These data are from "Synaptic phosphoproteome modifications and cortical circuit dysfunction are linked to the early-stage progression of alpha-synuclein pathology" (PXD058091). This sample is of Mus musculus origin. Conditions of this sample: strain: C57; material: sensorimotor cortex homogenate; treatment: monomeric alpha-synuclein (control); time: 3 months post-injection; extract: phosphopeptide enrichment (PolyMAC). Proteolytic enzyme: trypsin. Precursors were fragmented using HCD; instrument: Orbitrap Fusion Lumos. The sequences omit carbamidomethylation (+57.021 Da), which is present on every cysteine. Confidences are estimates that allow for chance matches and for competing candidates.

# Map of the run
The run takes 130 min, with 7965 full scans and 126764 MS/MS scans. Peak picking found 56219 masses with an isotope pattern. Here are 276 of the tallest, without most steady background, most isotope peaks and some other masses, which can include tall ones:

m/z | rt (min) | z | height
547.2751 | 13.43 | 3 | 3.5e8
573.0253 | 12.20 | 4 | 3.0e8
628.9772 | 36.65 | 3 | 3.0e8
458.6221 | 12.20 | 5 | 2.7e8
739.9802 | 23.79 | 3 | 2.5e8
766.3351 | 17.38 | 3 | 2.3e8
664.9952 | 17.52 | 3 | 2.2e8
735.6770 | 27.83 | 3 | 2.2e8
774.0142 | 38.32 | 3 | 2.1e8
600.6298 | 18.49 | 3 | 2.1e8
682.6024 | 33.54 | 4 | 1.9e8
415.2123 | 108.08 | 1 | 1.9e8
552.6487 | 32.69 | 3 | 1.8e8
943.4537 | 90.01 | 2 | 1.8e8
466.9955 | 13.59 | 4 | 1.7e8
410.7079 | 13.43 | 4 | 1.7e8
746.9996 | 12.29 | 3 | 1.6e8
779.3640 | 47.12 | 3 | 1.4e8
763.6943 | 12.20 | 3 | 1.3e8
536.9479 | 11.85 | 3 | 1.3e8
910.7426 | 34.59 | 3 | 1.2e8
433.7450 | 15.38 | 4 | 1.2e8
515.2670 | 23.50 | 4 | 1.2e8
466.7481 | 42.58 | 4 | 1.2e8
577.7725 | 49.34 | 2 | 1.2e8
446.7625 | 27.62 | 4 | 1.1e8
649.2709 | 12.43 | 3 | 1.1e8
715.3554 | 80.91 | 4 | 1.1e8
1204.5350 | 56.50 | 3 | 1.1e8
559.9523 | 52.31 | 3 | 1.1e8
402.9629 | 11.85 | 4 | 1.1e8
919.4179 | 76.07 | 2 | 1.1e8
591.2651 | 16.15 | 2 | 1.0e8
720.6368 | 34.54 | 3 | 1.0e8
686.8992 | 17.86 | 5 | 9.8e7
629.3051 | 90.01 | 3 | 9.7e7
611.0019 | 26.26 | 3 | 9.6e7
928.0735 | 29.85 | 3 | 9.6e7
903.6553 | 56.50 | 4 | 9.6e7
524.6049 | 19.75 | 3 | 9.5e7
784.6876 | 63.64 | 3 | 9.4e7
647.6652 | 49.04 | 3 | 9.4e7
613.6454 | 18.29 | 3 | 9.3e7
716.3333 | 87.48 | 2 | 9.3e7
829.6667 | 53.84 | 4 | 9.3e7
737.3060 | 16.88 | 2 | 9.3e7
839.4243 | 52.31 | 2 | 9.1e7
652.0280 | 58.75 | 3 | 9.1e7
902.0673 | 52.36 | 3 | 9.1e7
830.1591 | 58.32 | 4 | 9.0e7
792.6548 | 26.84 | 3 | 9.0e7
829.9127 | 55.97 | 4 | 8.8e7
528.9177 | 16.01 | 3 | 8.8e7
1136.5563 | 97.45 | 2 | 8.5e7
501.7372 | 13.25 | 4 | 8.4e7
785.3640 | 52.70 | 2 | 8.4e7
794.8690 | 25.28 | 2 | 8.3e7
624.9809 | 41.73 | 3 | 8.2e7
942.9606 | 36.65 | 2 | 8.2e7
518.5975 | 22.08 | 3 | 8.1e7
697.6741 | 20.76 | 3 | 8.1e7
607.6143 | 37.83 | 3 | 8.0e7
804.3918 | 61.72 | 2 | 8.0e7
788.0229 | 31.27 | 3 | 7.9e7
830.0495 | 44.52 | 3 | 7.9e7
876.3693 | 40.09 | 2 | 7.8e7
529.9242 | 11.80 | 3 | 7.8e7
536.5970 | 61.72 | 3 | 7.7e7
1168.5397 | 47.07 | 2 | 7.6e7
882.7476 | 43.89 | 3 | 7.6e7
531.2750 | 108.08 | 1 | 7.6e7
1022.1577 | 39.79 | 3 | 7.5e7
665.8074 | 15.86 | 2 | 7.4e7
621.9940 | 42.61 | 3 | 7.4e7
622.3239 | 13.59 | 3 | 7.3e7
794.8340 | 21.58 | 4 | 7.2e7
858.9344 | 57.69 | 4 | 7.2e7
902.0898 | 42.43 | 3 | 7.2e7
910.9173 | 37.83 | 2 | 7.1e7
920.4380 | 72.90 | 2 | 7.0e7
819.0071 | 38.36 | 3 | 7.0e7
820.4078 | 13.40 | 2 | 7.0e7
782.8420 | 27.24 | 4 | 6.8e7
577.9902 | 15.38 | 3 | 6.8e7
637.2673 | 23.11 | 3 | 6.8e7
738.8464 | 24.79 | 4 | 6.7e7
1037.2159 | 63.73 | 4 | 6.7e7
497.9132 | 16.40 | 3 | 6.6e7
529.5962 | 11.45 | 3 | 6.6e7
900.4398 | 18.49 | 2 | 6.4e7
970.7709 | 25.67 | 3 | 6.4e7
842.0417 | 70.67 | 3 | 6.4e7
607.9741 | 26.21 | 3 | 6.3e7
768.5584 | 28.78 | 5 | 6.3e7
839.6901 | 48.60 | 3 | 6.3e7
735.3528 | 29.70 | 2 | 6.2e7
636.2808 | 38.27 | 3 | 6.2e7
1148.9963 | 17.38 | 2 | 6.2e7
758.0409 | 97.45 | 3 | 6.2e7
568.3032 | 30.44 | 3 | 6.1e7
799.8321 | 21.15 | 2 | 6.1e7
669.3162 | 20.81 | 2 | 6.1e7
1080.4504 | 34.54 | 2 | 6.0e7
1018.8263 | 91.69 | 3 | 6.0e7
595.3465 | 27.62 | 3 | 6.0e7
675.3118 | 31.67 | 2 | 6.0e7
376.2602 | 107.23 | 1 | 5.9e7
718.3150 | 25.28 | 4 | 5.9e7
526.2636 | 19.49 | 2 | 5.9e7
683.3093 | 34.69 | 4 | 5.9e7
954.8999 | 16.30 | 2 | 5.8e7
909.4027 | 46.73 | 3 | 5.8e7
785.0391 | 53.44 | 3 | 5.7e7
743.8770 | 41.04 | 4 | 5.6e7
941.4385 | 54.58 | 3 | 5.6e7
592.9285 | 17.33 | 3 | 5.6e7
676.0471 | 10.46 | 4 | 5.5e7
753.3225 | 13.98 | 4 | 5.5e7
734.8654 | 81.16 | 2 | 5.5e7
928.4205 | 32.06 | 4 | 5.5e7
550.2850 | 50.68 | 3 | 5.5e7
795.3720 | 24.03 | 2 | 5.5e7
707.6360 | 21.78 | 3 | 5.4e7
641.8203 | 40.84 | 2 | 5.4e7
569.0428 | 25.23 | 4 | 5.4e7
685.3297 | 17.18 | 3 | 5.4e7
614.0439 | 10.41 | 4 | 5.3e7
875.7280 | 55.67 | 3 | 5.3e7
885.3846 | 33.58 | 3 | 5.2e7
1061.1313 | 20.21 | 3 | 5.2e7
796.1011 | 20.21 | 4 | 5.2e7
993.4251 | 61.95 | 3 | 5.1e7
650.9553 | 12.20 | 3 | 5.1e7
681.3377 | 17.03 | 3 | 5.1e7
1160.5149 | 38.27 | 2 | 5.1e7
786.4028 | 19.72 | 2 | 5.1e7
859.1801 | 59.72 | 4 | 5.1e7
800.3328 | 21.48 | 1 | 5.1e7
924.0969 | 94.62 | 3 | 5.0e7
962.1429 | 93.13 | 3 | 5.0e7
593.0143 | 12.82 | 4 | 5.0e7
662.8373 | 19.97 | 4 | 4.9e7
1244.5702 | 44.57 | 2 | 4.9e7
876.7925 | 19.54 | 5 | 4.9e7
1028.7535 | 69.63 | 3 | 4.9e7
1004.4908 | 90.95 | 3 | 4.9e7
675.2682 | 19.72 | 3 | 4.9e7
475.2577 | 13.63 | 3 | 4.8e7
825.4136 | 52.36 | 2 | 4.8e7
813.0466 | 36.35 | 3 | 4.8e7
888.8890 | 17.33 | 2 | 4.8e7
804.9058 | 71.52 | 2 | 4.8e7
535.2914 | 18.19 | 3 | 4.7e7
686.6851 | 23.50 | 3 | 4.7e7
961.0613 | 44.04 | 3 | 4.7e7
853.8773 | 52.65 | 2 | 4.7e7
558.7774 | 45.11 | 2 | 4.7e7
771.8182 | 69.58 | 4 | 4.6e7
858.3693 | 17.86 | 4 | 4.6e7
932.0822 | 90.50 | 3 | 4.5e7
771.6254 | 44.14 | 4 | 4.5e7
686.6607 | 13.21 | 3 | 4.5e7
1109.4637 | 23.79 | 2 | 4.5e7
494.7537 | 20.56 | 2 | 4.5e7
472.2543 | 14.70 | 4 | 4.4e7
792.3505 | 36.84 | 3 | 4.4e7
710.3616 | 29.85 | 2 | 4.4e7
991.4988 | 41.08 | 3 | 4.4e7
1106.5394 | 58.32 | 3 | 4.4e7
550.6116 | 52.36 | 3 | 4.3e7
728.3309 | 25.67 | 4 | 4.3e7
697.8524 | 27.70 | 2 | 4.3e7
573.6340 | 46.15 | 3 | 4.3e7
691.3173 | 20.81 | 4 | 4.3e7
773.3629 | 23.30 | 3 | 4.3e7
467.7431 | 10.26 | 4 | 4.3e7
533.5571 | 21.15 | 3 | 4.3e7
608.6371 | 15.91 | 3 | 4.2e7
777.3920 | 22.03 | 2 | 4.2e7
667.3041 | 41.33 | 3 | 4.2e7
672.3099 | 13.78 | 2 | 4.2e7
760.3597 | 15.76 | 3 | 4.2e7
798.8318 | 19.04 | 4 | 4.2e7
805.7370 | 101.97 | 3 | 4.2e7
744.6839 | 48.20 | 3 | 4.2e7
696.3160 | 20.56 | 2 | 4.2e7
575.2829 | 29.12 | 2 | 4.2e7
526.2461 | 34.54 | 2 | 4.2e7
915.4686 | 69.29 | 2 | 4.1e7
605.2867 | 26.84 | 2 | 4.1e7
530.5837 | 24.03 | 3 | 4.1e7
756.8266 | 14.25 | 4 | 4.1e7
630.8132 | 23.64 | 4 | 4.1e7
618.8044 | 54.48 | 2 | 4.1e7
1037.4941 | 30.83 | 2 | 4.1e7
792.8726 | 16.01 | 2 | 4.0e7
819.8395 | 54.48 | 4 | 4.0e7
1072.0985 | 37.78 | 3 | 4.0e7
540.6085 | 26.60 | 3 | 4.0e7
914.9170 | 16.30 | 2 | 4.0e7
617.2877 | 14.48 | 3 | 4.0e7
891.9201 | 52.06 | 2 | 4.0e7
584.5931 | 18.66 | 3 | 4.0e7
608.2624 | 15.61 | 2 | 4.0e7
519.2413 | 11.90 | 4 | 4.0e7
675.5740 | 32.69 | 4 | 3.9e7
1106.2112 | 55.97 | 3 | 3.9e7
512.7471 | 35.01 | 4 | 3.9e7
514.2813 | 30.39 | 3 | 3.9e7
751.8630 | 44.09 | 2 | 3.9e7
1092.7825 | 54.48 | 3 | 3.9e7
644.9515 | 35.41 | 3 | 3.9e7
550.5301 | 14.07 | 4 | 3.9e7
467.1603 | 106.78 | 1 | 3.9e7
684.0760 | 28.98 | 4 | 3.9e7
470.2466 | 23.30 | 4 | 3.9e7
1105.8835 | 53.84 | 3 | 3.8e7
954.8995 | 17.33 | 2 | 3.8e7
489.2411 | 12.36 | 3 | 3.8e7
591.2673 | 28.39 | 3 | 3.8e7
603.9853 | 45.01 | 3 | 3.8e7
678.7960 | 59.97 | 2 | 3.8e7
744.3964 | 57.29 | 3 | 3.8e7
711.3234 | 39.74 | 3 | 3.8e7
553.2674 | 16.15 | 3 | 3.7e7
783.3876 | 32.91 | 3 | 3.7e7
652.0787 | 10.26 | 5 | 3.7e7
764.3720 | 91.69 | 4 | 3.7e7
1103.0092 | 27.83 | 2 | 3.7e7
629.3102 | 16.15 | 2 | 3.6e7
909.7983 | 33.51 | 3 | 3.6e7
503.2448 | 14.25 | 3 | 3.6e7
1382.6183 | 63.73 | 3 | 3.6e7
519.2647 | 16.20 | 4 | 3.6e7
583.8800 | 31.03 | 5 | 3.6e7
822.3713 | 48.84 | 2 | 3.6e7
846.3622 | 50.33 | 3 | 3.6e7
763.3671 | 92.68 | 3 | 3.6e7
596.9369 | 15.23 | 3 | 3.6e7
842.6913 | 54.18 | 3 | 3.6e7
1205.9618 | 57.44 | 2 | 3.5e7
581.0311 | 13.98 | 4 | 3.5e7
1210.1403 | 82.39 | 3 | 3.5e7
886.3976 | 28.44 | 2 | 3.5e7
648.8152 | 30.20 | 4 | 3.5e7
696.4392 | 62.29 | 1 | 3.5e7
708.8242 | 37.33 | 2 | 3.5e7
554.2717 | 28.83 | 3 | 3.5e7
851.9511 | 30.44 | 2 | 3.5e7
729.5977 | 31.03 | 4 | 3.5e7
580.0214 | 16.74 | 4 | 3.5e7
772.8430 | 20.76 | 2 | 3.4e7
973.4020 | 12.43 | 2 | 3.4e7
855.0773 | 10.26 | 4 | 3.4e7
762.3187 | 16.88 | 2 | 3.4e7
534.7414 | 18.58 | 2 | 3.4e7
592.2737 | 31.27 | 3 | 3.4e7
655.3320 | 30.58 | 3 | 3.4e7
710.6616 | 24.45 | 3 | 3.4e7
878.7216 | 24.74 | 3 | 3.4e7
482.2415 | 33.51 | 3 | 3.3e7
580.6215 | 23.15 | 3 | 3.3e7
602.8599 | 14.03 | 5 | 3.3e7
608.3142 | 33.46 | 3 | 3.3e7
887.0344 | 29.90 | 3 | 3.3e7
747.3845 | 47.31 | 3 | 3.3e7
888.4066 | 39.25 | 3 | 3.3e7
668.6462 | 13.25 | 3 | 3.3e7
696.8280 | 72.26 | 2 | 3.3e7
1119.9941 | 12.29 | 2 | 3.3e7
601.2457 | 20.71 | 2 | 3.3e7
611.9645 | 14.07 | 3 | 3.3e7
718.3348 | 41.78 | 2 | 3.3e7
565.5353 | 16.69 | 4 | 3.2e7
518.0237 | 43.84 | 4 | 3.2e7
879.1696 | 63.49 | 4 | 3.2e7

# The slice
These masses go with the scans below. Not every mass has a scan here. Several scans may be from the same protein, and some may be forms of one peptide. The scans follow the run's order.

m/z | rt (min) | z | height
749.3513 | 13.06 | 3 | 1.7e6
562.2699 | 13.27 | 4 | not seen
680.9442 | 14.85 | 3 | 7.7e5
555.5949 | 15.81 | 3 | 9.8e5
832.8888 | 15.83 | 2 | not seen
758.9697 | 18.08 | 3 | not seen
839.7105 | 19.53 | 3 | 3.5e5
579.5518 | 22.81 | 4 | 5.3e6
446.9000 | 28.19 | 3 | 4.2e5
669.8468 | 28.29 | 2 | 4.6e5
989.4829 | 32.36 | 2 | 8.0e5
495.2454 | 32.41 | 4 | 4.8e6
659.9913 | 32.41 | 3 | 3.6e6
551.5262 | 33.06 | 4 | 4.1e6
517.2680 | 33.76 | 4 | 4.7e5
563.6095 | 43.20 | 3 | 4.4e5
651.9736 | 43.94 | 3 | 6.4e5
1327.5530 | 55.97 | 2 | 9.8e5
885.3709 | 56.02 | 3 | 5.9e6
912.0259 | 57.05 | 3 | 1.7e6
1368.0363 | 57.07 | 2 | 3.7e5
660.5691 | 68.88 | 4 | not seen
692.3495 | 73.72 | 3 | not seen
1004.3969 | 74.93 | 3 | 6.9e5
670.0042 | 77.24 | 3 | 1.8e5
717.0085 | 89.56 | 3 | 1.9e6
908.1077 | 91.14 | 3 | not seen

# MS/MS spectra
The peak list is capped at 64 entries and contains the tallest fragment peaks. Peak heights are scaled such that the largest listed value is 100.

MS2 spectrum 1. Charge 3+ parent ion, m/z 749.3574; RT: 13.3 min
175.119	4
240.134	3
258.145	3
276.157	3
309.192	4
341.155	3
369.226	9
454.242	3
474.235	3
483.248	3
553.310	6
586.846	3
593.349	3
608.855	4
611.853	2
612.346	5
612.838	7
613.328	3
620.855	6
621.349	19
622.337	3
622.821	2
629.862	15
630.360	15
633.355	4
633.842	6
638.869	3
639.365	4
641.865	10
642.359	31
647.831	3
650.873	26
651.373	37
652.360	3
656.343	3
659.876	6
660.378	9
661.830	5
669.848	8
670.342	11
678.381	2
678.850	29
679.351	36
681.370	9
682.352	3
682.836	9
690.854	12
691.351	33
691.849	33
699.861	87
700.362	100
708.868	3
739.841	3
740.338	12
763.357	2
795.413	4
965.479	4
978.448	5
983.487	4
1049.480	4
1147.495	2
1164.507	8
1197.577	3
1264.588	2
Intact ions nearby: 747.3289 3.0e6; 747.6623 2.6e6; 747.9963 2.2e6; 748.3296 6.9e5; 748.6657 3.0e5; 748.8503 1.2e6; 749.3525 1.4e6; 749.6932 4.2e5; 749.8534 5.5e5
Best hit: RPEAVQNTSVDASEDQKDEK (prob. 90%)
From: cGMP-dependent 3',5'-cyclic phosphodiesterase (Pde2a, Q922S4)
Annotation:
mz,ion
276.16,y2
978.45,y8
1049.48,y9
1164.51,y10
454.24,b4
553.31,b5
681.37,b6
795.41,b7
983.49,b9
1197.58,b11
258.15,y2-H2O
965.48,b9-H2O
483.25,b9-H2O++

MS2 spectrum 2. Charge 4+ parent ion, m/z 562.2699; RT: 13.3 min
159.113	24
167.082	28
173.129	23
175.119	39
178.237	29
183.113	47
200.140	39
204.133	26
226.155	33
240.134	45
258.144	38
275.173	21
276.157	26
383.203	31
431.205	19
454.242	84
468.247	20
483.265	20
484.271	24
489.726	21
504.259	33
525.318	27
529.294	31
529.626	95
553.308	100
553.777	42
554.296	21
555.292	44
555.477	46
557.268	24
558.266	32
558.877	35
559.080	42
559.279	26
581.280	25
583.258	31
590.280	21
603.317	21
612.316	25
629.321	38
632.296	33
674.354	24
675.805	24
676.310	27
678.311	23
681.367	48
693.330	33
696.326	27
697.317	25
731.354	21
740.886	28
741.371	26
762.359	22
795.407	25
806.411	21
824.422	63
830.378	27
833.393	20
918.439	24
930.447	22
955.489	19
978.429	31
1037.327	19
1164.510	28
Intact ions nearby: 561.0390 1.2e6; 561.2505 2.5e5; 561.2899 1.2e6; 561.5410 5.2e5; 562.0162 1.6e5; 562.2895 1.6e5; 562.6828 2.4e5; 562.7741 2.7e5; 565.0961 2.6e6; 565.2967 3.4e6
The same neutral mass as scan 1, at another charge and at about the same time. Shared peaks include that scan's b4, b5, b6, b7, y2, y8 and y10.
Best hit: RPEAVQNTSVDASEDQKDEK (prob. 99%)
From: cGMP-dependent 3',5'-cyclic phosphodiesterase (Pde2a, Q922S4)
Annotation:
mz,ion
276.16,y2
762.36,y6
978.43,y8
489.73,y8++
1164.51,y10
632.30,y11++
675.81,y12++
697.32,y19+++
383.20,b3
454.24,b4
553.31,b5
681.37,b6
795.41,b7
258.14,y2-H2O
629.32,y5-H2O
590.28,b11-H2O++
676.31,y12++ iso1

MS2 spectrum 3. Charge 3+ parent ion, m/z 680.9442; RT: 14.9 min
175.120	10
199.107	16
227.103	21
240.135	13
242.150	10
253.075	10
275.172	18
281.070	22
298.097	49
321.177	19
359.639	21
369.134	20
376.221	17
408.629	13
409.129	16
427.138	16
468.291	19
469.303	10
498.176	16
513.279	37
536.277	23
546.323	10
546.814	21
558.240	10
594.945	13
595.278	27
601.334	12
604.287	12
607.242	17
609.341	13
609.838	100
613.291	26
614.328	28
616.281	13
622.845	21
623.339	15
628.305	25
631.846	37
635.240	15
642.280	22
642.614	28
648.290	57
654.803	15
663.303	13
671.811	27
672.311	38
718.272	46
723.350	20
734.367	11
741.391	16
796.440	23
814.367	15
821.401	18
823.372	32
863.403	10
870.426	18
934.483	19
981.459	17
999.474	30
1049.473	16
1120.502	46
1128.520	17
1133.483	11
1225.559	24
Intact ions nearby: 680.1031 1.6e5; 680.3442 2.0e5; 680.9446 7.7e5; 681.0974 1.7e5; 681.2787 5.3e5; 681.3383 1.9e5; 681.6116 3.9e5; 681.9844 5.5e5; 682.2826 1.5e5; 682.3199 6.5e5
Best hit: CHAEHT(+79.97)PEEEIDHTGAK (prob. 99%)
From: Heat shock 70 kDa protein 4L (Hspa4l, P48722)
Annotation:
mz,ion
275.17,y3
376.22,y4
513.28,y5
628.31,y6
741.39,y7
870.43,y8
999.47,y9
1128.52,y10
613.29,y11++
298.10,b2
369.13,b3
498.18,b4
635.24,b5
408.63,b6++
981.46,y9-H2O
604.29,y11-H2O++
654.80,y12-H3PO4++
823.37,y15-H3PO4++
718.27,b6-H3PO4
359.64,b6-H3PO4++
607.24,a5
648.29,precursor-H3PO4+++
199.11,PE-CO internal
227.10,PE internal
Probably co-isolated: ECHLNADTVSSK/2 at m/z 680.81, with y3 321.18, b3 427.14, y8 821.40, y9 934.48

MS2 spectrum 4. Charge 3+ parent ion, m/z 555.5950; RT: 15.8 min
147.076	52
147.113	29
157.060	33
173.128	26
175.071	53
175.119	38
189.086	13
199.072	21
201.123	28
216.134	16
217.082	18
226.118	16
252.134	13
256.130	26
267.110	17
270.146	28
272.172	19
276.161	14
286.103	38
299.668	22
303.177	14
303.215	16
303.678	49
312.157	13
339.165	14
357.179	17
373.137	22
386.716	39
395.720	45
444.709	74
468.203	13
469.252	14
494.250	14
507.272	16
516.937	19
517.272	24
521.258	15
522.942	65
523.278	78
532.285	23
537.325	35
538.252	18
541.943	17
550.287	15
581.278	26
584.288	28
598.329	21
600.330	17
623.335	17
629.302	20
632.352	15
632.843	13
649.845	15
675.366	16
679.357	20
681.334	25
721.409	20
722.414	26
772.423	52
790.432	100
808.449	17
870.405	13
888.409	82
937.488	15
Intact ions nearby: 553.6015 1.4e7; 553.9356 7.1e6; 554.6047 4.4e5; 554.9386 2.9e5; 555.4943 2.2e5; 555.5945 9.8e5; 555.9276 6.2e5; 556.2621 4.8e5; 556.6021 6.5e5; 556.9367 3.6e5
Best hit: SSESLSSVPSS(+79.97)PHRK (prob. 95%)
From: Protein DOP1B (Dop1b, Q3UHQ6)
Annotation:
mz,ion
147.11,y1
303.22,y2
537.33,y4
888.41,y7
444.71,y7++
581.28,y10++
681.33,y12++
175.07,b2
303.68,y5-H3PO4++
790.43,y7-H3PO4
870.41,y7-H2O
395.72,y7-H3PO4++
532.29,y10-H3PO4++
629.30,y11-NH3++
157.06,b2-H2O
286.10,b3-H2O
373.14,b4-H2O
147.08,a2
173.13,SL-CO internal
189.09,SE-CO internal
199.07,SE-H2O internal
201.12,SL internal
217.08,SE internal

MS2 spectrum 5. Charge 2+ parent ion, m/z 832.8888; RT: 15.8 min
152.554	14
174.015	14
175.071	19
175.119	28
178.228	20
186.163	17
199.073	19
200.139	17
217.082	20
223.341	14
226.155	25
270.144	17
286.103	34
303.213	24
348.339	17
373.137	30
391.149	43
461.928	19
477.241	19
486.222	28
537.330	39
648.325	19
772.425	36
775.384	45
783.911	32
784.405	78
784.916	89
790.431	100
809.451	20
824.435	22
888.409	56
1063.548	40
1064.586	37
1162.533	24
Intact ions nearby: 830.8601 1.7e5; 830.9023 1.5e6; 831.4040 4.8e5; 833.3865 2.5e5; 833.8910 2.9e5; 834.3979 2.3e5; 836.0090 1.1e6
Same neutral mass as scan 4, in a different charge state and at about the same time. Shared peaks include scan 4's b2, y2, y4 and y7.
Best hit: SSESLSSVPSS(+79.97)PHRK (prob. 80%); else SSESLSSVPS(+79.97)SPHRK (prob. 10%)
From: Protein DOP1B (Dop1b, Q3UHQ6)
Annotation (best match):
mz,ion
303.21,y2
537.33,y4
888.41,y7
175.07,b2
391.15,b4
790.43,y7-H3PO4
1063.55,y10-H3PO4
286.10,b3-H2O
373.14,b4-H2O
486.22,b5-H2O
783.91,precursor-H3PO4++
199.07,SE-H2O internal
217.08,SE internal

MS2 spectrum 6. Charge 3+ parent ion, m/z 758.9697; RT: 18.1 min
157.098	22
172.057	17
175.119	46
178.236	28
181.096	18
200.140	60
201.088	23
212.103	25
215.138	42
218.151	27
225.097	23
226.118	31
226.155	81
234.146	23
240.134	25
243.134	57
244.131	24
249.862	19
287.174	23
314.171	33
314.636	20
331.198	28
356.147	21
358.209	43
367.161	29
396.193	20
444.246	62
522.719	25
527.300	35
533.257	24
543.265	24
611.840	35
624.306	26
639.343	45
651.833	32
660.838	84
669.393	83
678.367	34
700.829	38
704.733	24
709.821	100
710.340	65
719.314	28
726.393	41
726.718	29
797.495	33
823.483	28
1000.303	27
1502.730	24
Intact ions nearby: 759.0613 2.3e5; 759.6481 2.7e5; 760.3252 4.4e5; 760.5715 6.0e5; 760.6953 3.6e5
Best hit: LEAVSHTSDM(+15.99)HCGY(+79.97)GDSPSK selected as M+1 (prob. 20%); else LEAVSHTSDM(+15.99)HCGYGDS(+79.97)PSK selected as M+1 (prob. 10%); else LEAVS(+79.97)HTSDM(+15.99)HCGYGDSPSK selected as M+1 (prob. 5%)
From: Adenylyl cyclase-associated protein 1 (Cap1, P40124), if the peptide is right
Annotation (best match):
mz,ion
234.15,y2
331.20,y3
533.26,y5
243.13,b2
314.17,b3
157.10,y3-H2O++
215.14,a2

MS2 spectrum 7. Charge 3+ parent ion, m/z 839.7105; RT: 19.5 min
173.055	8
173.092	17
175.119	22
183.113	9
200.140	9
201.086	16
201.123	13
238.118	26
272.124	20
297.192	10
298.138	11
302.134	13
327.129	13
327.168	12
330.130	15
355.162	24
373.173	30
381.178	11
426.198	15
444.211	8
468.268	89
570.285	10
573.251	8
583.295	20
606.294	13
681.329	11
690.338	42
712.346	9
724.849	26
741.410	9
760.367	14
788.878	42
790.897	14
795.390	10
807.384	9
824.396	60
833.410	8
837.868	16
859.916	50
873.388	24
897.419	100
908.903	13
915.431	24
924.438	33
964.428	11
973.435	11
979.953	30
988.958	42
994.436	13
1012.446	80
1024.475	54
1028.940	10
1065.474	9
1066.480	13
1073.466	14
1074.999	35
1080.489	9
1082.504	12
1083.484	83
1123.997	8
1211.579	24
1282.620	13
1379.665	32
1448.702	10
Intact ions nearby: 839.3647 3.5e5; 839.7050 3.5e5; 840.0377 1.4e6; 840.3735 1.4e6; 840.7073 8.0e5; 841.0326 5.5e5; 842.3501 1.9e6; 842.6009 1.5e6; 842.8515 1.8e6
Best hit: GDVTAEEAAGAS(+79.97)PAKANGQEN(+0.98)GHVR (prob. 80%)
From: MARCKS-related protein (Marcksl1, P28667), if the peptide is right
Annotation:
mz,ion
175.12,y1
468.27,y4
583.30,y5
897.42,y8
1082.50,y10
173.06,b2
272.12,b3
373.17,b4
444.21,b5
573.25,b6
994.44,y9-NH3
1065.47,y10-NH3
681.33,y13-NH3++
964.43,y19-NH3++
1028.94,y20-NH3++
355.16,b4-H2O
426.20,b5-H2O
297.19,PAK internal
302.13,TAE internal
330.13,AEE internal

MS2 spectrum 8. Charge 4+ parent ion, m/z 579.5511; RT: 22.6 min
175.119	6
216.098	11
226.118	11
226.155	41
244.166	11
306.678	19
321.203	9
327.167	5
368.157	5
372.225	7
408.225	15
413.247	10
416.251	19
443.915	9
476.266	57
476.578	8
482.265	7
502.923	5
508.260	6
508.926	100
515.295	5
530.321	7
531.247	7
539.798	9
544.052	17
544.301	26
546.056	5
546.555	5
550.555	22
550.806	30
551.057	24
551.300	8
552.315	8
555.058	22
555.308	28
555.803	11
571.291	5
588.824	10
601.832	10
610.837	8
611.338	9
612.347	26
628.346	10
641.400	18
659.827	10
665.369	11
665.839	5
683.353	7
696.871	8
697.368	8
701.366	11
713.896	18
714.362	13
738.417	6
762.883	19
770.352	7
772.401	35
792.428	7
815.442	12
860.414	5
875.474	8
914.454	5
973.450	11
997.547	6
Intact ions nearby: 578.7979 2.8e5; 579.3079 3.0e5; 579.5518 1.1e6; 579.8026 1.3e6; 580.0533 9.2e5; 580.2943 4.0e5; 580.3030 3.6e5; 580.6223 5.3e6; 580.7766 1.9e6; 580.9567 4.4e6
Best hit: SGPKPFSAPKPQTS(+79.97)PSPKPATK (prob. 75%); else SGPKPFSAPKPQT(+79.97)SPSPKPATK (prob. 10%)
From: Adenylyl cyclase-associated protein 1 (Cap1, P40124)
Annotation (best match):
mz,ion
416.25,y4
641.40,y6
321.20,y6++
413.25,y8++
659.83,y12++
701.37,b7
772.40,b8
997.55,b10
408.23,b12+++
610.84,y12-H3PO4++
683.35,b7-H2O
696.87,b14-H3PO4++
555.06,precursor-H3PO4++++
555.31,precursor-H3PO4++++ iso1
611.34,y12-H3PO4++ iso1
697.37,b14-H3PO4++ iso1

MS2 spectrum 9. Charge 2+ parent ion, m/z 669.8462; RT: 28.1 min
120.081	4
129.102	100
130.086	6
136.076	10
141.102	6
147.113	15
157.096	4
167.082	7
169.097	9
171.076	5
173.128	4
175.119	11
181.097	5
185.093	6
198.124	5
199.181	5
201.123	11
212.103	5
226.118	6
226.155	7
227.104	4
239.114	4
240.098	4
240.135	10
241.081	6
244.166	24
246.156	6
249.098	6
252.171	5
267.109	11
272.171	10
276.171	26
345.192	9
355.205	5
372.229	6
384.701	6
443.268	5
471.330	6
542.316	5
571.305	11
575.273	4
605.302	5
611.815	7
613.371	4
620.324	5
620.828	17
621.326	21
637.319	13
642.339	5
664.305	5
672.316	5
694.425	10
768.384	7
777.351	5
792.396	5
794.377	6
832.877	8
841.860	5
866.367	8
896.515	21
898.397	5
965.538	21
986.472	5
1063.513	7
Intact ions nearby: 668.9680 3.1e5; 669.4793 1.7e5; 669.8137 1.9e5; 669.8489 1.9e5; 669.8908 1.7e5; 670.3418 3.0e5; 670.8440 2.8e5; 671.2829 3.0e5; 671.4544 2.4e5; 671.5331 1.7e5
Best hit: FKS(+79.97)PSVAVAQPK (prob. 99%)
From: Electrogenic aspartate/glutamate antiporter SLC25A12, mitochondrial (Slc25a12, Q8BH59)
Annotation:
mz,ion
147.11,y1
244.17,y2
372.23,y3
443.27,y4
613.37,y6
896.52,y9
1063.51,y10
276.17,b2
129.10,y1-H2O
130.09,y1-NH3
226.16,y2-H2O
355.21,y3-NH3
965.54,y10-H3PO4
345.19,b3-H3PO4
120.08,Imm-F

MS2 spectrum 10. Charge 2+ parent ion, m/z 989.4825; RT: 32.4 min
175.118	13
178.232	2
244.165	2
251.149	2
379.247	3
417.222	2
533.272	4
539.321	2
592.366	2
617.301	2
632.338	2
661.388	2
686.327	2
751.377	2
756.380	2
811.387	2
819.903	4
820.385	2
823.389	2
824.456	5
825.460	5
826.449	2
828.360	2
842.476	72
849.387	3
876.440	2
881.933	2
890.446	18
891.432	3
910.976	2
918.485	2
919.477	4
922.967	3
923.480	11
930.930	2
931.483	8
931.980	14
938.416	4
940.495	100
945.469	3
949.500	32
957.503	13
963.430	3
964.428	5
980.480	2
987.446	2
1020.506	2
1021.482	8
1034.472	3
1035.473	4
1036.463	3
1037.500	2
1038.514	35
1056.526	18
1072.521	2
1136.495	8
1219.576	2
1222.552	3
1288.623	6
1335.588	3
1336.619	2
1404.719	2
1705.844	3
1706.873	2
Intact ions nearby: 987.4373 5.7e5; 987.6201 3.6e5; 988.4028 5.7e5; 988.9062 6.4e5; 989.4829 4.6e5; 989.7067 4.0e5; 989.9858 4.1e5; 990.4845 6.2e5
Best hit: KLHGRS(+79.97)FDDPIVQTER (prob. 99%)
From: Heat shock 70 kDa protein 4L (Hspa4l, P48722)
Annotation:
mz,ion
175.12,y1
533.27,y4
632.34,y5
842.48,y7
957.50,y8
1072.52,y9
1219.58,y10
379.25,b3
592.37,b5
1136.50,b9
824.46,y7-H2O
825.46,y7-NH3
1288.62,y11-H3PO4
751.38,y13-H3PO4++
819.90,y14-H3PO4++
876.44,y15-H3PO4++
661.39,b6-H3PO4
923.48,b8-H3PO4
1038.51,b9-H3PO4
1705.84,b15-H3PO4
940.50,precursor-H3PO4++
980.48,precursor-H2O++
251.15,LH internal
539.32,PIVQT internal

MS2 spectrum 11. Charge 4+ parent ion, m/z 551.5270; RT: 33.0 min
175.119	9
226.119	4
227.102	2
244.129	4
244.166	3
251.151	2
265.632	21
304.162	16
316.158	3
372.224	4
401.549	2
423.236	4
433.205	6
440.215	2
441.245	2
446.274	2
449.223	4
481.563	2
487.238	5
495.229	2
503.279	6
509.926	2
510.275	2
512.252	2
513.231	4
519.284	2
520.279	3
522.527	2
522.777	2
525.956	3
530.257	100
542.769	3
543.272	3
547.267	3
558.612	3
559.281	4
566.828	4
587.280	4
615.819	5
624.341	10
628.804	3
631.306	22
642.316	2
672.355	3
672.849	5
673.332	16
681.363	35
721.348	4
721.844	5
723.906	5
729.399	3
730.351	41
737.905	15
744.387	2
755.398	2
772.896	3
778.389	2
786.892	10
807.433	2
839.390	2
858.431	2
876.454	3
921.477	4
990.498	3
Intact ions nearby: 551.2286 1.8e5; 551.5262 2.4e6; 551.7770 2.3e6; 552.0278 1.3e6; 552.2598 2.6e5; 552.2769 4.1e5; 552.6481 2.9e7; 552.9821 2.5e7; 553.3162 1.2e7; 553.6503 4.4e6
Best hit: LRGCSRGDAWPASEPVMVSK (prob. 45%)
From: Lysine rich nucleolar protein 1 (Knop1, K4DI66), if the peptide is right
Annotation:
mz,ion
876.45,y8
522.78,y10++
615.82,y11++
487.24,b4
244.13,b4++
628.80,b11++
858.43,y8-H2O
547.27,precursor-NH3++++

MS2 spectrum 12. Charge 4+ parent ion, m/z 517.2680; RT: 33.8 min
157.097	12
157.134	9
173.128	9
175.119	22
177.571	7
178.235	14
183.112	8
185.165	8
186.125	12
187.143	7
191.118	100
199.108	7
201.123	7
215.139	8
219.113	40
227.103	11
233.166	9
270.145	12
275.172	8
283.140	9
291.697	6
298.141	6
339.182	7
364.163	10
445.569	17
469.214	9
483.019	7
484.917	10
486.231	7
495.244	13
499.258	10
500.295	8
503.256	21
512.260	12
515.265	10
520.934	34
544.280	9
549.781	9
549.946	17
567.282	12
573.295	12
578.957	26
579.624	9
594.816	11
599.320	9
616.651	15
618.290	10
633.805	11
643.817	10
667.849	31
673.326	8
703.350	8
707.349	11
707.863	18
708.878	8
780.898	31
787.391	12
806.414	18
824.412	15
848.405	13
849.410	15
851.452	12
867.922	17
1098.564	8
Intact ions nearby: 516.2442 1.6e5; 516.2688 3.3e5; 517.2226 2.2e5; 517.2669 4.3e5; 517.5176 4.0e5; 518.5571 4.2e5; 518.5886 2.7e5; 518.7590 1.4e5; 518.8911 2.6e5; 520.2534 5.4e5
Best hit: AFLSSPEHVNRPIN(+0.98)GNGKQ (prob. 95%)
From: Glutathione S-transferase P 1 (Gstp1, P19157) (or a close relative)
Annotation:
mz,ion
275.17,y2
503.26,y5
618.29,y6
1098.56,y10
549.78,y10++
599.32,y11++
667.85,y12++
445.57,y12+++
780.90,y14++
520.93,y14+++
824.41,y15++
549.95,y15+++
616.65,y17+++
219.11,b2
578.96,b16+++
486.23,y5-NH3
191.12,a2
173.13,LS-CO internal
183.11,LS-H2O internal
186.13,GK internal
199.11,PE-CO internal
201.12,LS internal
227.10,PE internal
364.16,PEH internal

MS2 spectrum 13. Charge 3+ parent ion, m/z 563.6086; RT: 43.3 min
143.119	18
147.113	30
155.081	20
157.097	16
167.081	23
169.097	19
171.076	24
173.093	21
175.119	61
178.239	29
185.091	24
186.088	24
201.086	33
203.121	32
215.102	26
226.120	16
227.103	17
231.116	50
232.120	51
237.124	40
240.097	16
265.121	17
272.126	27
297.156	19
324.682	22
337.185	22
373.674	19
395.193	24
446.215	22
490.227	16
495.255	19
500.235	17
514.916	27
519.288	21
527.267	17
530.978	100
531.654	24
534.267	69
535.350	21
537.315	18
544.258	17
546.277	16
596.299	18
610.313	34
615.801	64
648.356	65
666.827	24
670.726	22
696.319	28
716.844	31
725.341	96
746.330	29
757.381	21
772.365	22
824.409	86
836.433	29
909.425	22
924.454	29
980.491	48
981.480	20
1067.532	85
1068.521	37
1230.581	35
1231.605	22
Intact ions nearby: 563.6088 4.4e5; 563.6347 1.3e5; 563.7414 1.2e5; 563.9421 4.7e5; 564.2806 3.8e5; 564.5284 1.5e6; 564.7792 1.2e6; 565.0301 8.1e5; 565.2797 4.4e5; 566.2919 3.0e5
Best hit: AGQTTYSGVVDCFRK (prob. 99%)
From: Electrogenic aspartate/glutamate antiporter SLC25A12, mitochondrial (Slc25a12, Q8BH59)
Annotation:
mz,ion
147.11,y1
610.31,y4
725.34,y5
824.41,y6
980.49,y8
1067.53,y9
534.27,y9++
1230.58,y10
615.80,y10++
716.84,y12++
772.37,y13-NH3++
240.10,b3-NH3

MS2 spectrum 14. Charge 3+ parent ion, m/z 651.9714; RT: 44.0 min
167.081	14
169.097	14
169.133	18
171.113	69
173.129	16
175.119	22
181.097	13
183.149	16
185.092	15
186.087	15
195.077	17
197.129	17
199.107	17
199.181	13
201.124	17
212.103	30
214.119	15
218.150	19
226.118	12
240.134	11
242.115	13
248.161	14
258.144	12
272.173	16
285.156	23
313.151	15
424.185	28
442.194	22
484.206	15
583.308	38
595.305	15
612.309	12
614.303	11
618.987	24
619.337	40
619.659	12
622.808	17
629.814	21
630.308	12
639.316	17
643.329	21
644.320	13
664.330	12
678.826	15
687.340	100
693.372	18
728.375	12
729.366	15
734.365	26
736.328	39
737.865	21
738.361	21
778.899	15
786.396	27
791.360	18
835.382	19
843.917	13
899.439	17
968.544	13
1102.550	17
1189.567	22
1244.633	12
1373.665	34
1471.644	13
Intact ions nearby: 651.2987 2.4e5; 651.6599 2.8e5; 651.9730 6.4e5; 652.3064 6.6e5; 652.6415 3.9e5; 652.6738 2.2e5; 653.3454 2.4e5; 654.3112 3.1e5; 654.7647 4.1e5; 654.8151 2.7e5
Best hit: AVNPTPSSWS(+79.97)LDSGKEAK (prob. 80%); else AVNPTPSS(+79.97)WSLDSGKEAK (prob. 15%)
From: Dedicator of cytokinesis protein 4 (Dock4, P59764)
Annotation (best match):
mz,ion
218.15,y2
619.34,y6
734.37,y7
1471.64,y13
736.33,y13++
835.38,y15++
171.11,b2
285.16,b3
201.12,y2-NH3
258.14,y5-NH3++
1102.55,y10-H3PO4
1373.67,y13-H3PO4
687.34,y13-H3PO4++
737.87,y14-H3PO4++
786.40,y15-H3PO4++
313.15,NPT internal
738.36,y14-H3PO4++ iso1

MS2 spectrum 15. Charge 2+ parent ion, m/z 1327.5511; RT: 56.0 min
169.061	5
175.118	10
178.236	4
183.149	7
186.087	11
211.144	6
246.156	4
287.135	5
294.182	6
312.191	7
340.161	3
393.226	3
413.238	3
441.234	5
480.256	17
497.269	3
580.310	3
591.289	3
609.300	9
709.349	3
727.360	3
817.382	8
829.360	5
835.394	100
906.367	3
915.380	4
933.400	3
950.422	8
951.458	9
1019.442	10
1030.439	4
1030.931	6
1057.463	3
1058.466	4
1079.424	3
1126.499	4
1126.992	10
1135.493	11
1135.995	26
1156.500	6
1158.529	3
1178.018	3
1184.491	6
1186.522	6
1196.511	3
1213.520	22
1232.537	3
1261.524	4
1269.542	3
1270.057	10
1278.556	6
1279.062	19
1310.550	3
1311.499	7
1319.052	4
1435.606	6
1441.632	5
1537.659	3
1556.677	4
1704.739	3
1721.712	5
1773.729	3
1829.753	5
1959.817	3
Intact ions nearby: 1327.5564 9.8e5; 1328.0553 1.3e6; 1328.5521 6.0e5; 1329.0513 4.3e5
Best hit: GQTPLTEGSEDLDGHS(+79.97)DPEESFAR (prob. 99%)
From: Reticulophagy regulator 3 (Retreg3, Q9CQV4)
Annotation:
mz,ion
175.12,y1
246.16,y2
393.23,y3
480.26,y4
609.30,y5
835.39,y7
950.42,y8
1311.50,y11
1079.42,y19++
1184.49,y21++
186.09,b2
287.14,b3
497.27,b5
727.36,b7
1537.66,b15
591.29,y5-H2O
817.38,y7-H2O
933.40,y8-NH3
1019.44,y9-H3PO4
1156.50,y10-H3PO4
1213.52,y11-H3PO4
1441.63,y13-H3PO4
1556.68,y14-H3PO4
1829.75,y17-H3PO4
915.38,y17-H3PO4++
1030.44,y19-H3PO4++
1135.49,y21-H3PO4++
169.06,b2-NH3
580.31,b6-H2O
709.35,b7-H2O
1721.71,b17-H3PO4
1278.56,precursor-H3PO4++
1319.05,precursor-NH3++
183.15,PL-CO internal
211.14,PL internal
294.18,TPL-H2O internal
312.19,TPL internal
413.24,TPLT internal
441.23,PLTE internal
1030.93,y19-H3PO4++ iso1
1136.00,y21-H3PO4++ iso1

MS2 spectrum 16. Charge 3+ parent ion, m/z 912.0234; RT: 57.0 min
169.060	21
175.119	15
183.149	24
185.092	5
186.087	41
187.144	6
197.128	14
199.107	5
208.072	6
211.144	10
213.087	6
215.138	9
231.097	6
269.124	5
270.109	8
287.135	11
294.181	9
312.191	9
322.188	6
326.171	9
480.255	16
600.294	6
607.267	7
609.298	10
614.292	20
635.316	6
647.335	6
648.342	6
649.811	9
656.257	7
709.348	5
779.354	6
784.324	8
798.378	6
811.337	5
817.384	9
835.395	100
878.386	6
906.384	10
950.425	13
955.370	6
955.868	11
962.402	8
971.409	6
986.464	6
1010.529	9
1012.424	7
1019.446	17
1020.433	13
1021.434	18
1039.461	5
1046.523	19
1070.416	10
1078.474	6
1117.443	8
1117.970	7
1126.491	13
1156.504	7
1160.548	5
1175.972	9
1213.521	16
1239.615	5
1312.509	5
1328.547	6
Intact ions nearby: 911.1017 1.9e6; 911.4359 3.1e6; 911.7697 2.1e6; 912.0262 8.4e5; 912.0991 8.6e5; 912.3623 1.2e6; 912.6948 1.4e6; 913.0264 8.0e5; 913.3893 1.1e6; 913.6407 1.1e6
Compared with scan 15, the neutral mass is about 79.96 Da heavier. The peaks in common include that scan's b2, b3, y1, y4, y5, y7 and y8.
Best hit: GQTPLTEGS(+79.97)EDLDGHS(+79.97)DPEESFAR (prob. 85%); else GQTPLT(+79.97)EGSEDLDGHS(+79.97)DPEESFAR (prob. 10%)
From: Reticulophagy regulator 3 (Retreg3, Q9CQV4)
Annotation (best match):
mz,ion
175.12,y1
480.26,y4
609.30,y5
835.40,y7
950.43,y8
656.26,y11++
186.09,b2
287.14,b3
817.38,y7-H2O
1019.45,y9-H3PO4
1156.50,y10-H3PO4
1213.52,y11-H3PO4
607.27,y11-H3PO4++
1328.55,y12-H3PO4
955.37,y17-H3PO4++
1070.42,y19-H3PO4++
169.06,b2-NH3
269.12,b3-H2O
270.11,b3-NH3
709.35,b7-H2O
183.15,PL-CO internal
185.09,DP-CO internal
187.14,LT-CO internal
197.13,LT-H2O internal
199.11,TP internal
211.14,PL internal
213.09,DP internal
215.14,LT internal
231.10,TE internal
294.18,TPL-H2O internal
312.19,TPL internal
955.87,y17-H3PO4++ iso1

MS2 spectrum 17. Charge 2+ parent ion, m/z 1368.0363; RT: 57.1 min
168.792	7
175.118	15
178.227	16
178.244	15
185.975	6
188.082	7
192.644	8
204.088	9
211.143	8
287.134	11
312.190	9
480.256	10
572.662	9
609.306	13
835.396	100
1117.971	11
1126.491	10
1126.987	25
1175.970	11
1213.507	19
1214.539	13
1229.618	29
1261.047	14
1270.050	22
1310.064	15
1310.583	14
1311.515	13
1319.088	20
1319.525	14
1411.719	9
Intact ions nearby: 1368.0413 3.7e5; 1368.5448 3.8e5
Best hit: GQTPLTEGS(+79.97)EDLDGHS(+79.97)DPEESFAR selected as M+1 (prob. 45%); else GQTPLT(+79.97)EGSEDLDGHS(+79.97)DPEESFAR selected as M+1 (prob. 30%); else GQT(+79.97)PLTEGSEDLDGHS(+79.97)DPEESFAR selected as M+1 (prob. 15%)
From: Reticulophagy regulator 3 (Retreg3, Q9CQV4)
Annotation (best match):
mz,ion
175.12,y1
480.26,y4
609.31,y5
835.40,y7
1311.52,y11
287.13,b3
1213.51,y11-H3PO4
312.19,TPL internal

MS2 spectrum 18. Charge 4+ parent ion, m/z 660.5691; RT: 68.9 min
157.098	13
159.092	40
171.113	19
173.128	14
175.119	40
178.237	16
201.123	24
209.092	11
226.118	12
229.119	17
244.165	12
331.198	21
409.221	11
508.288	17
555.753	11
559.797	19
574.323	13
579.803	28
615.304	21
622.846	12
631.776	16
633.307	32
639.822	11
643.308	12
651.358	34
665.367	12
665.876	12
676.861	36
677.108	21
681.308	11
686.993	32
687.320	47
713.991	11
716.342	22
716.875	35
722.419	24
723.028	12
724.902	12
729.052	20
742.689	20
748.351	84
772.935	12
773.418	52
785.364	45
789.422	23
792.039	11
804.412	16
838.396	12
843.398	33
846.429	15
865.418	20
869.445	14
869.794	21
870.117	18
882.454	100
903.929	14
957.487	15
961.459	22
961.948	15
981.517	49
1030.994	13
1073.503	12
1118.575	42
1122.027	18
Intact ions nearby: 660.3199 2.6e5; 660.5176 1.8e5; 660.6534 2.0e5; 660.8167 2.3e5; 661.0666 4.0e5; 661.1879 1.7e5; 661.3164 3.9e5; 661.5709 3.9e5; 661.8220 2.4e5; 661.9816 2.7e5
Best hit: no reliable match
Part of the spectrum fits: LGVEPSHDDCVSVQHVCTIVSFR/4 at m/z 661.07, with b2 171.11, y1 175.12, y3 409.22, y4 508.29, y6 722.42, y7 882.45, y8 981.52, y9 1118.58

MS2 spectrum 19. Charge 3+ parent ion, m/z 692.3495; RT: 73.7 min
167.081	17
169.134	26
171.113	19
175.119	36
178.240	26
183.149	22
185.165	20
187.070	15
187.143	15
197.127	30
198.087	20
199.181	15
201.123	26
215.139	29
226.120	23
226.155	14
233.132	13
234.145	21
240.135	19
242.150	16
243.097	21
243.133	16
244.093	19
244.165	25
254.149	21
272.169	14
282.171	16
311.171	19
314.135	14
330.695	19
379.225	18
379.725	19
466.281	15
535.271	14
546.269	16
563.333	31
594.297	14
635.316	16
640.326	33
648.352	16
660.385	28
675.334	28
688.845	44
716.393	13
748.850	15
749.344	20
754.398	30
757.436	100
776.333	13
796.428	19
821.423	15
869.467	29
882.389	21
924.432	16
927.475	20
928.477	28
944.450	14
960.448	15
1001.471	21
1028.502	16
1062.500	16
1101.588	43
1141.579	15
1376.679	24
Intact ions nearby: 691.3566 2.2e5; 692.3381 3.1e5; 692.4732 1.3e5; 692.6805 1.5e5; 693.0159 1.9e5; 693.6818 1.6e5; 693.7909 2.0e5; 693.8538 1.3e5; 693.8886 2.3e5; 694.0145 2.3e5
Best hit: (+42.01)-AEAEGSS(+79.97)PLLLQPPPPPPR (prob. 70%); else (+42.01)-AEAEGS(+79.97)SPLLLQPPPPPPR (prob. 20%)
From: Transmembrane protein 222 (Tmem222, Q8BVA2)
Annotation (best match):
mz,ion
175.12,y1
272.17,y2
466.28,y4
563.33,y5
282.17,y5++
660.39,y6
330.70,y6++
757.44,y7
379.23,y7++
243.10,b2
314.14,b3

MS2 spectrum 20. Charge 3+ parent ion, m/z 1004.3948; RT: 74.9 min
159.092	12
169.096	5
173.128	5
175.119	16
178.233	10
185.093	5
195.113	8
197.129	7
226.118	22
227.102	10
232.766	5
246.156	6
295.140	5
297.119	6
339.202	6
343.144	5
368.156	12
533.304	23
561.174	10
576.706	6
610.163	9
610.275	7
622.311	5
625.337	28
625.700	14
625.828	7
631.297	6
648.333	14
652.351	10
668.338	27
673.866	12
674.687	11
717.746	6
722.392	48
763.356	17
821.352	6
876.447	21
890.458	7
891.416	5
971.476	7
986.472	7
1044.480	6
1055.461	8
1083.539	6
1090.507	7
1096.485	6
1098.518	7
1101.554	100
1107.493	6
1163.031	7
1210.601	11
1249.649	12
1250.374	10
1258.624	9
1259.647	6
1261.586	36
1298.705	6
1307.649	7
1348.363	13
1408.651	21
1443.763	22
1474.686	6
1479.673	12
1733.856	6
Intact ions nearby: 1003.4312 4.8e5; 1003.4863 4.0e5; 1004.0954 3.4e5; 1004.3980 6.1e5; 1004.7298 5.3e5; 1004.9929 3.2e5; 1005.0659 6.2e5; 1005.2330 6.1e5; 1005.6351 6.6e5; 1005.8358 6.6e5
Best hit: ATDS(+79.97)HS(+79.97)DSEEELAAFCPQLDDSTVAR (prob. 20%); else ATDS(+79.97)HSDS(+79.97)EEELAAFCPQLDDSTVAR (prob. 15%); else ATDSHS(+79.97)DS(+79.97)EEELAAFCPQLDDSTVAR (prob. 15%); else AT(+79.97)DSHS(+79.97)DSEEELAAFCPQLDDSTVAR (prob. 15%)
From: Reticulophagy regulator 3 (Retreg3, Q9CQV4), if the peptide is right
Annotation (best match):
mz,ion
175.12,y1
246.16,y2
533.30,y5
648.33,y6
763.36,y7
876.45,y8
1101.55,y10
1261.59,y11
631.30,y11++
1408.65,y12
610.16,b10++
1348.36,b11
674.69,b11++
1083.54,y10-H2O
561.17,b10-H3PO4++
1250.37,b11-H3PO4
625.70,b11-H3PO4++
226.12,PQ internal
339.20,PQL internal

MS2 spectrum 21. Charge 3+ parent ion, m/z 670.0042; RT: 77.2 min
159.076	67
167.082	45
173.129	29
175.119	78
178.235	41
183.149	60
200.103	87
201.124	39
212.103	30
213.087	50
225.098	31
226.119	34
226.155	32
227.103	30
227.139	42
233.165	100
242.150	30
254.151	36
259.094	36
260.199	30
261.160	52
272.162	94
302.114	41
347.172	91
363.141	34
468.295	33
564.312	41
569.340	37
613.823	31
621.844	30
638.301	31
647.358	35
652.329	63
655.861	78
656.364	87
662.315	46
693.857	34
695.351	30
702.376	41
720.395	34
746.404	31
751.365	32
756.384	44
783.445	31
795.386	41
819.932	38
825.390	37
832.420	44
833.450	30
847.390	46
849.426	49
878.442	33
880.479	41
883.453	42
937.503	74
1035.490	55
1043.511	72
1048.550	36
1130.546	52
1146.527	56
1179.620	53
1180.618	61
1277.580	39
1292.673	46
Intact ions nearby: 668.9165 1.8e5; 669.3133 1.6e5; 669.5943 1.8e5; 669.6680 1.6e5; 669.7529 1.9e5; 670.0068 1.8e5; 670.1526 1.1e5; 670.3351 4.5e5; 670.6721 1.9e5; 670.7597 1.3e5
Best hit: SALFAQINQGES(+79.97)ITHALK (prob. 95%); else SALFAQINQGESIT(+79.97)HALK (prob. 5%)
From: Adenylyl cyclase-associated protein 1 (Cap1, P40124)
Annotation (best match):
mz,ion
260.20,y2
468.30,y4
569.34,y5
849.43,y7
1035.49,y9
1277.58,y11
795.39,y14++
159.08,b2
272.16,b3
880.48,y8-H3PO4
937.50,y9-H3PO4
1146.53,y10-NH3
1179.62,y11-H3PO4
751.37,y13-NH3++
746.40,y14-H3PO4++
819.93,y15-H3PO4++
254.15,b3-H2O
347.17,FAQ internal
1180.62,y11-H3PO4 iso1

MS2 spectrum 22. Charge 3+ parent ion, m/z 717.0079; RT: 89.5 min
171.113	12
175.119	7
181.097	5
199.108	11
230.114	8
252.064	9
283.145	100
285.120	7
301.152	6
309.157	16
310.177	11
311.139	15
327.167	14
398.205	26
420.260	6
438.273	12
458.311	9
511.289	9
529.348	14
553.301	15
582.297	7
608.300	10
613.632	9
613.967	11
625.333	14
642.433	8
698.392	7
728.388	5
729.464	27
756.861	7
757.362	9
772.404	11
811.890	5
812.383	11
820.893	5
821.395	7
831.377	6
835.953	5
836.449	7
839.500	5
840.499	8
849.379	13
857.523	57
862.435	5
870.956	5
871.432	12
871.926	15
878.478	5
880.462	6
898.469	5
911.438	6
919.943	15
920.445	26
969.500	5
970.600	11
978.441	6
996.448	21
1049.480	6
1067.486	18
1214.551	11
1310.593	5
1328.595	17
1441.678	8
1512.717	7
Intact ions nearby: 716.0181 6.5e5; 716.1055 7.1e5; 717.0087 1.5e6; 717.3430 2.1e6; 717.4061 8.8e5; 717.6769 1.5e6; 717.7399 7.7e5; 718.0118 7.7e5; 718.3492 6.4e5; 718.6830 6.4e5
Best hit: GSSLSGSLCSLLES(+79.97)QSTSLR (prob. 45%)
Annotation:
mz,ion
175.12,y1
849.38,b9
1049.48,b11
327.17,b4-H2O
831.38,b9-H2O
Probably co-isolated: QYKPVVYSNTIQSLAAIVR/3 at m/z 717.41, with y4 458.31, y5 529.35, y6 642.43, y7 729.46, y8 857.52, b7 878.48, y9 970.60

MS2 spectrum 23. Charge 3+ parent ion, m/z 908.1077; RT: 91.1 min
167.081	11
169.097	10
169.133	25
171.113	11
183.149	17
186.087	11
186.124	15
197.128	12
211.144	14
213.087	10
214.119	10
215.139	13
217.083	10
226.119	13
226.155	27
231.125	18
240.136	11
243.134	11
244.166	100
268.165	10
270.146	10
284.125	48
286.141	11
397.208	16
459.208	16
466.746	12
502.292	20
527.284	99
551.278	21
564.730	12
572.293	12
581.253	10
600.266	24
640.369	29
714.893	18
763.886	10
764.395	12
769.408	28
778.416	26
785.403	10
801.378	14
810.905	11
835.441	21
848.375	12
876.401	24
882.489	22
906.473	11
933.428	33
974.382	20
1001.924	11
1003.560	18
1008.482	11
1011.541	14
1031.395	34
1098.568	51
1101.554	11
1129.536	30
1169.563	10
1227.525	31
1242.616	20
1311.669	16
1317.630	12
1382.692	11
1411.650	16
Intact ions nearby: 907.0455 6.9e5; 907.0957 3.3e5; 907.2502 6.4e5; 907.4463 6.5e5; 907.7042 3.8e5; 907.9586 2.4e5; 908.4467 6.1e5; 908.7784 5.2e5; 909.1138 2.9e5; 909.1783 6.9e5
Best hit: IARLS(+79.97)S(+79.97)GEGPVLANVSELELPADPK (prob. 99%)
From: Fibroblast growth factor receptor 3 (Fgfr3, Q61851)
Annotation:
mz,ion
244.17,y2
527.28,y5
640.37,y6
769.41,y7
882.49,y8
1011.54,y9
1098.57,y10
1311.67,y12
974.38,b8
1031.40,b9
564.73,b10++
1227.53,b11
1411.65,b13
226.16,y2-H2O
876.40,b8-H3PO4
933.43,b9-H3PO4
1129.54,b11-H3PO4
1242.62,b12-H3PO4
763.89,b15-H3PO4++
169.10,PA internal
169.13,PV-CO internal
183.15,LP-CO internal
186.09,AN internal
186.12,NV-CO internal
197.13,PV internal
211.14,LP internal
213.09,DP internal
214.12,NV internal
215.14,EL-CO internal
217.08,SE internal
243.13,EL internal
284.13,EGP internal
397.21,LPAD internal
459.21,SELE internal
764.40,b15-H3PO4++ iso1

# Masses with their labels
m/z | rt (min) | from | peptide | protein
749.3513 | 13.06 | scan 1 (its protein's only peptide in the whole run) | RPEAVQNTSVDASEDQKDEK | Pde2a (rests on one peptide)
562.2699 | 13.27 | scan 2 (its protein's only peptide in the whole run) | RPEAVQNTSVDASEDQKDEK | Pde2a (rests on one peptide)
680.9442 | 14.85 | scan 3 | CHAEHT(+79.97)PEEEIDHTGAK | Hspa4l
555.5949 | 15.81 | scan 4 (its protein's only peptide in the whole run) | SSESLSSVPSS(+79.97)PHRK | Dop1b (rests on one peptide)
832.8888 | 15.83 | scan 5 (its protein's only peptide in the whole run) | SSESLSSVPSS(+79.97)PHRK (site uncertain) | Dop1b (rests on one peptide)
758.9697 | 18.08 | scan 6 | LEAVSHTSDM(+15.99)HCGY(+79.97)GDSPSK selected as M+1 (only a guess) | Cap1, if the peptide is right
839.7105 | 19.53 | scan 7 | GDVTAEEAAGAS(+79.97)PAKANGQEN(+0.98)GHVR (uncertain) | Marcksl1, if the peptide is right
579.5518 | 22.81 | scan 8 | SGPKPFSAPKPQTS(+79.97)PSPKPATK (site uncertain) | Cap1
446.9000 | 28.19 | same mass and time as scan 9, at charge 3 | FKS(+79.97)PSVAVAQPK | Slc25a12
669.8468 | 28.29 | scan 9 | FKS(+79.97)PSVAVAQPK | Slc25a12
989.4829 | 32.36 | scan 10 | KLHGRS(+79.97)FDDPIVQTER | Hspa4l
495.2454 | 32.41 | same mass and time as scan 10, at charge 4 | KLHGRS(+79.97)FDDPIVQTER | Hspa4l
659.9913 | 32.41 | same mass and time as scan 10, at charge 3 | KLHGRS(+79.97)FDDPIVQTER | Hspa4l
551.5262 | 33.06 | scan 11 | LRGCSRGDAWPASEPVMVSK (only a guess) | Knop1, if the peptide is right
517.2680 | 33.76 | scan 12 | AFLSSPEHVNRPIN(+0.98)GNGKQ | Gstp1 (or a close relative)
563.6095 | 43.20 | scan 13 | AGQTTYSGVVDCFRK | Slc25a12
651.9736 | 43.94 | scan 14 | AVNPTPSSWS(+79.97)LDSGKEAK (site uncertain) | Dock4
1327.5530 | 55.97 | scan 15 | GQTPLTEGSEDLDGHS(+79.97)DPEESFAR | Retreg3
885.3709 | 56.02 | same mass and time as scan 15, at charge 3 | GQTPLTEGSEDLDGHS(+79.97)DPEESFAR | Retreg3
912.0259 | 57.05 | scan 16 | GQTPLTEGS(+79.97)EDLDGHS(+79.97)DPEESFAR (site uncertain) | Retreg3
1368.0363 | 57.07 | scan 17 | GQTPLTEGS(+79.97)EDLDGHS(+79.97)DPEESFAR selected as M+1 (site uncertain) | Retreg3
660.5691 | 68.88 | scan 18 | unassigned | -
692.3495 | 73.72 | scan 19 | (+42.01)-AEAEGSS(+79.97)PLLLQPPPPPPR (site uncertain) | Tmem222
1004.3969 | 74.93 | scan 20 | ATDS(+79.97)HS(+79.97)DSEEELAAFCPQLDDSTVAR (only a guess) | Retreg3, if the peptide is right
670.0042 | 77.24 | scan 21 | SALFAQINQGES(+79.97)ITHALK (site uncertain) | Cap1
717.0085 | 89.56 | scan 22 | GSSLSGSLCSLLES(+79.97)QSTSLR (only a guess) | -
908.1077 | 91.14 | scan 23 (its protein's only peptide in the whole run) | IARLS(+79.97)S(+79.97)GEGPVLANVSELELPADPK | Fgfr3 (rests on one peptide)

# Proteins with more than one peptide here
- Scans 3 and 10: 2 peptides of Heat shock 70 kDa protein 4L (Hspa4l, P48722). These scans cover residues 69-84 and 540-556 of its 838 residues.
- Scans 8 and 21: 2 peptides of Adenylyl cyclase-associated protein 1 (Cap1, P40124). These scans cover residues 254-271 and 294-315 of its 474 residues. Scan 6 may belong here too.
- Scans 9 and 13: 2 peptides of Electrogenic aspartate/glutamate antiporter SLC25A12, mitochondrial (Slc25a12, Q8BH59). These scans cover residues 552-566 and 660-671 of its 677 residues.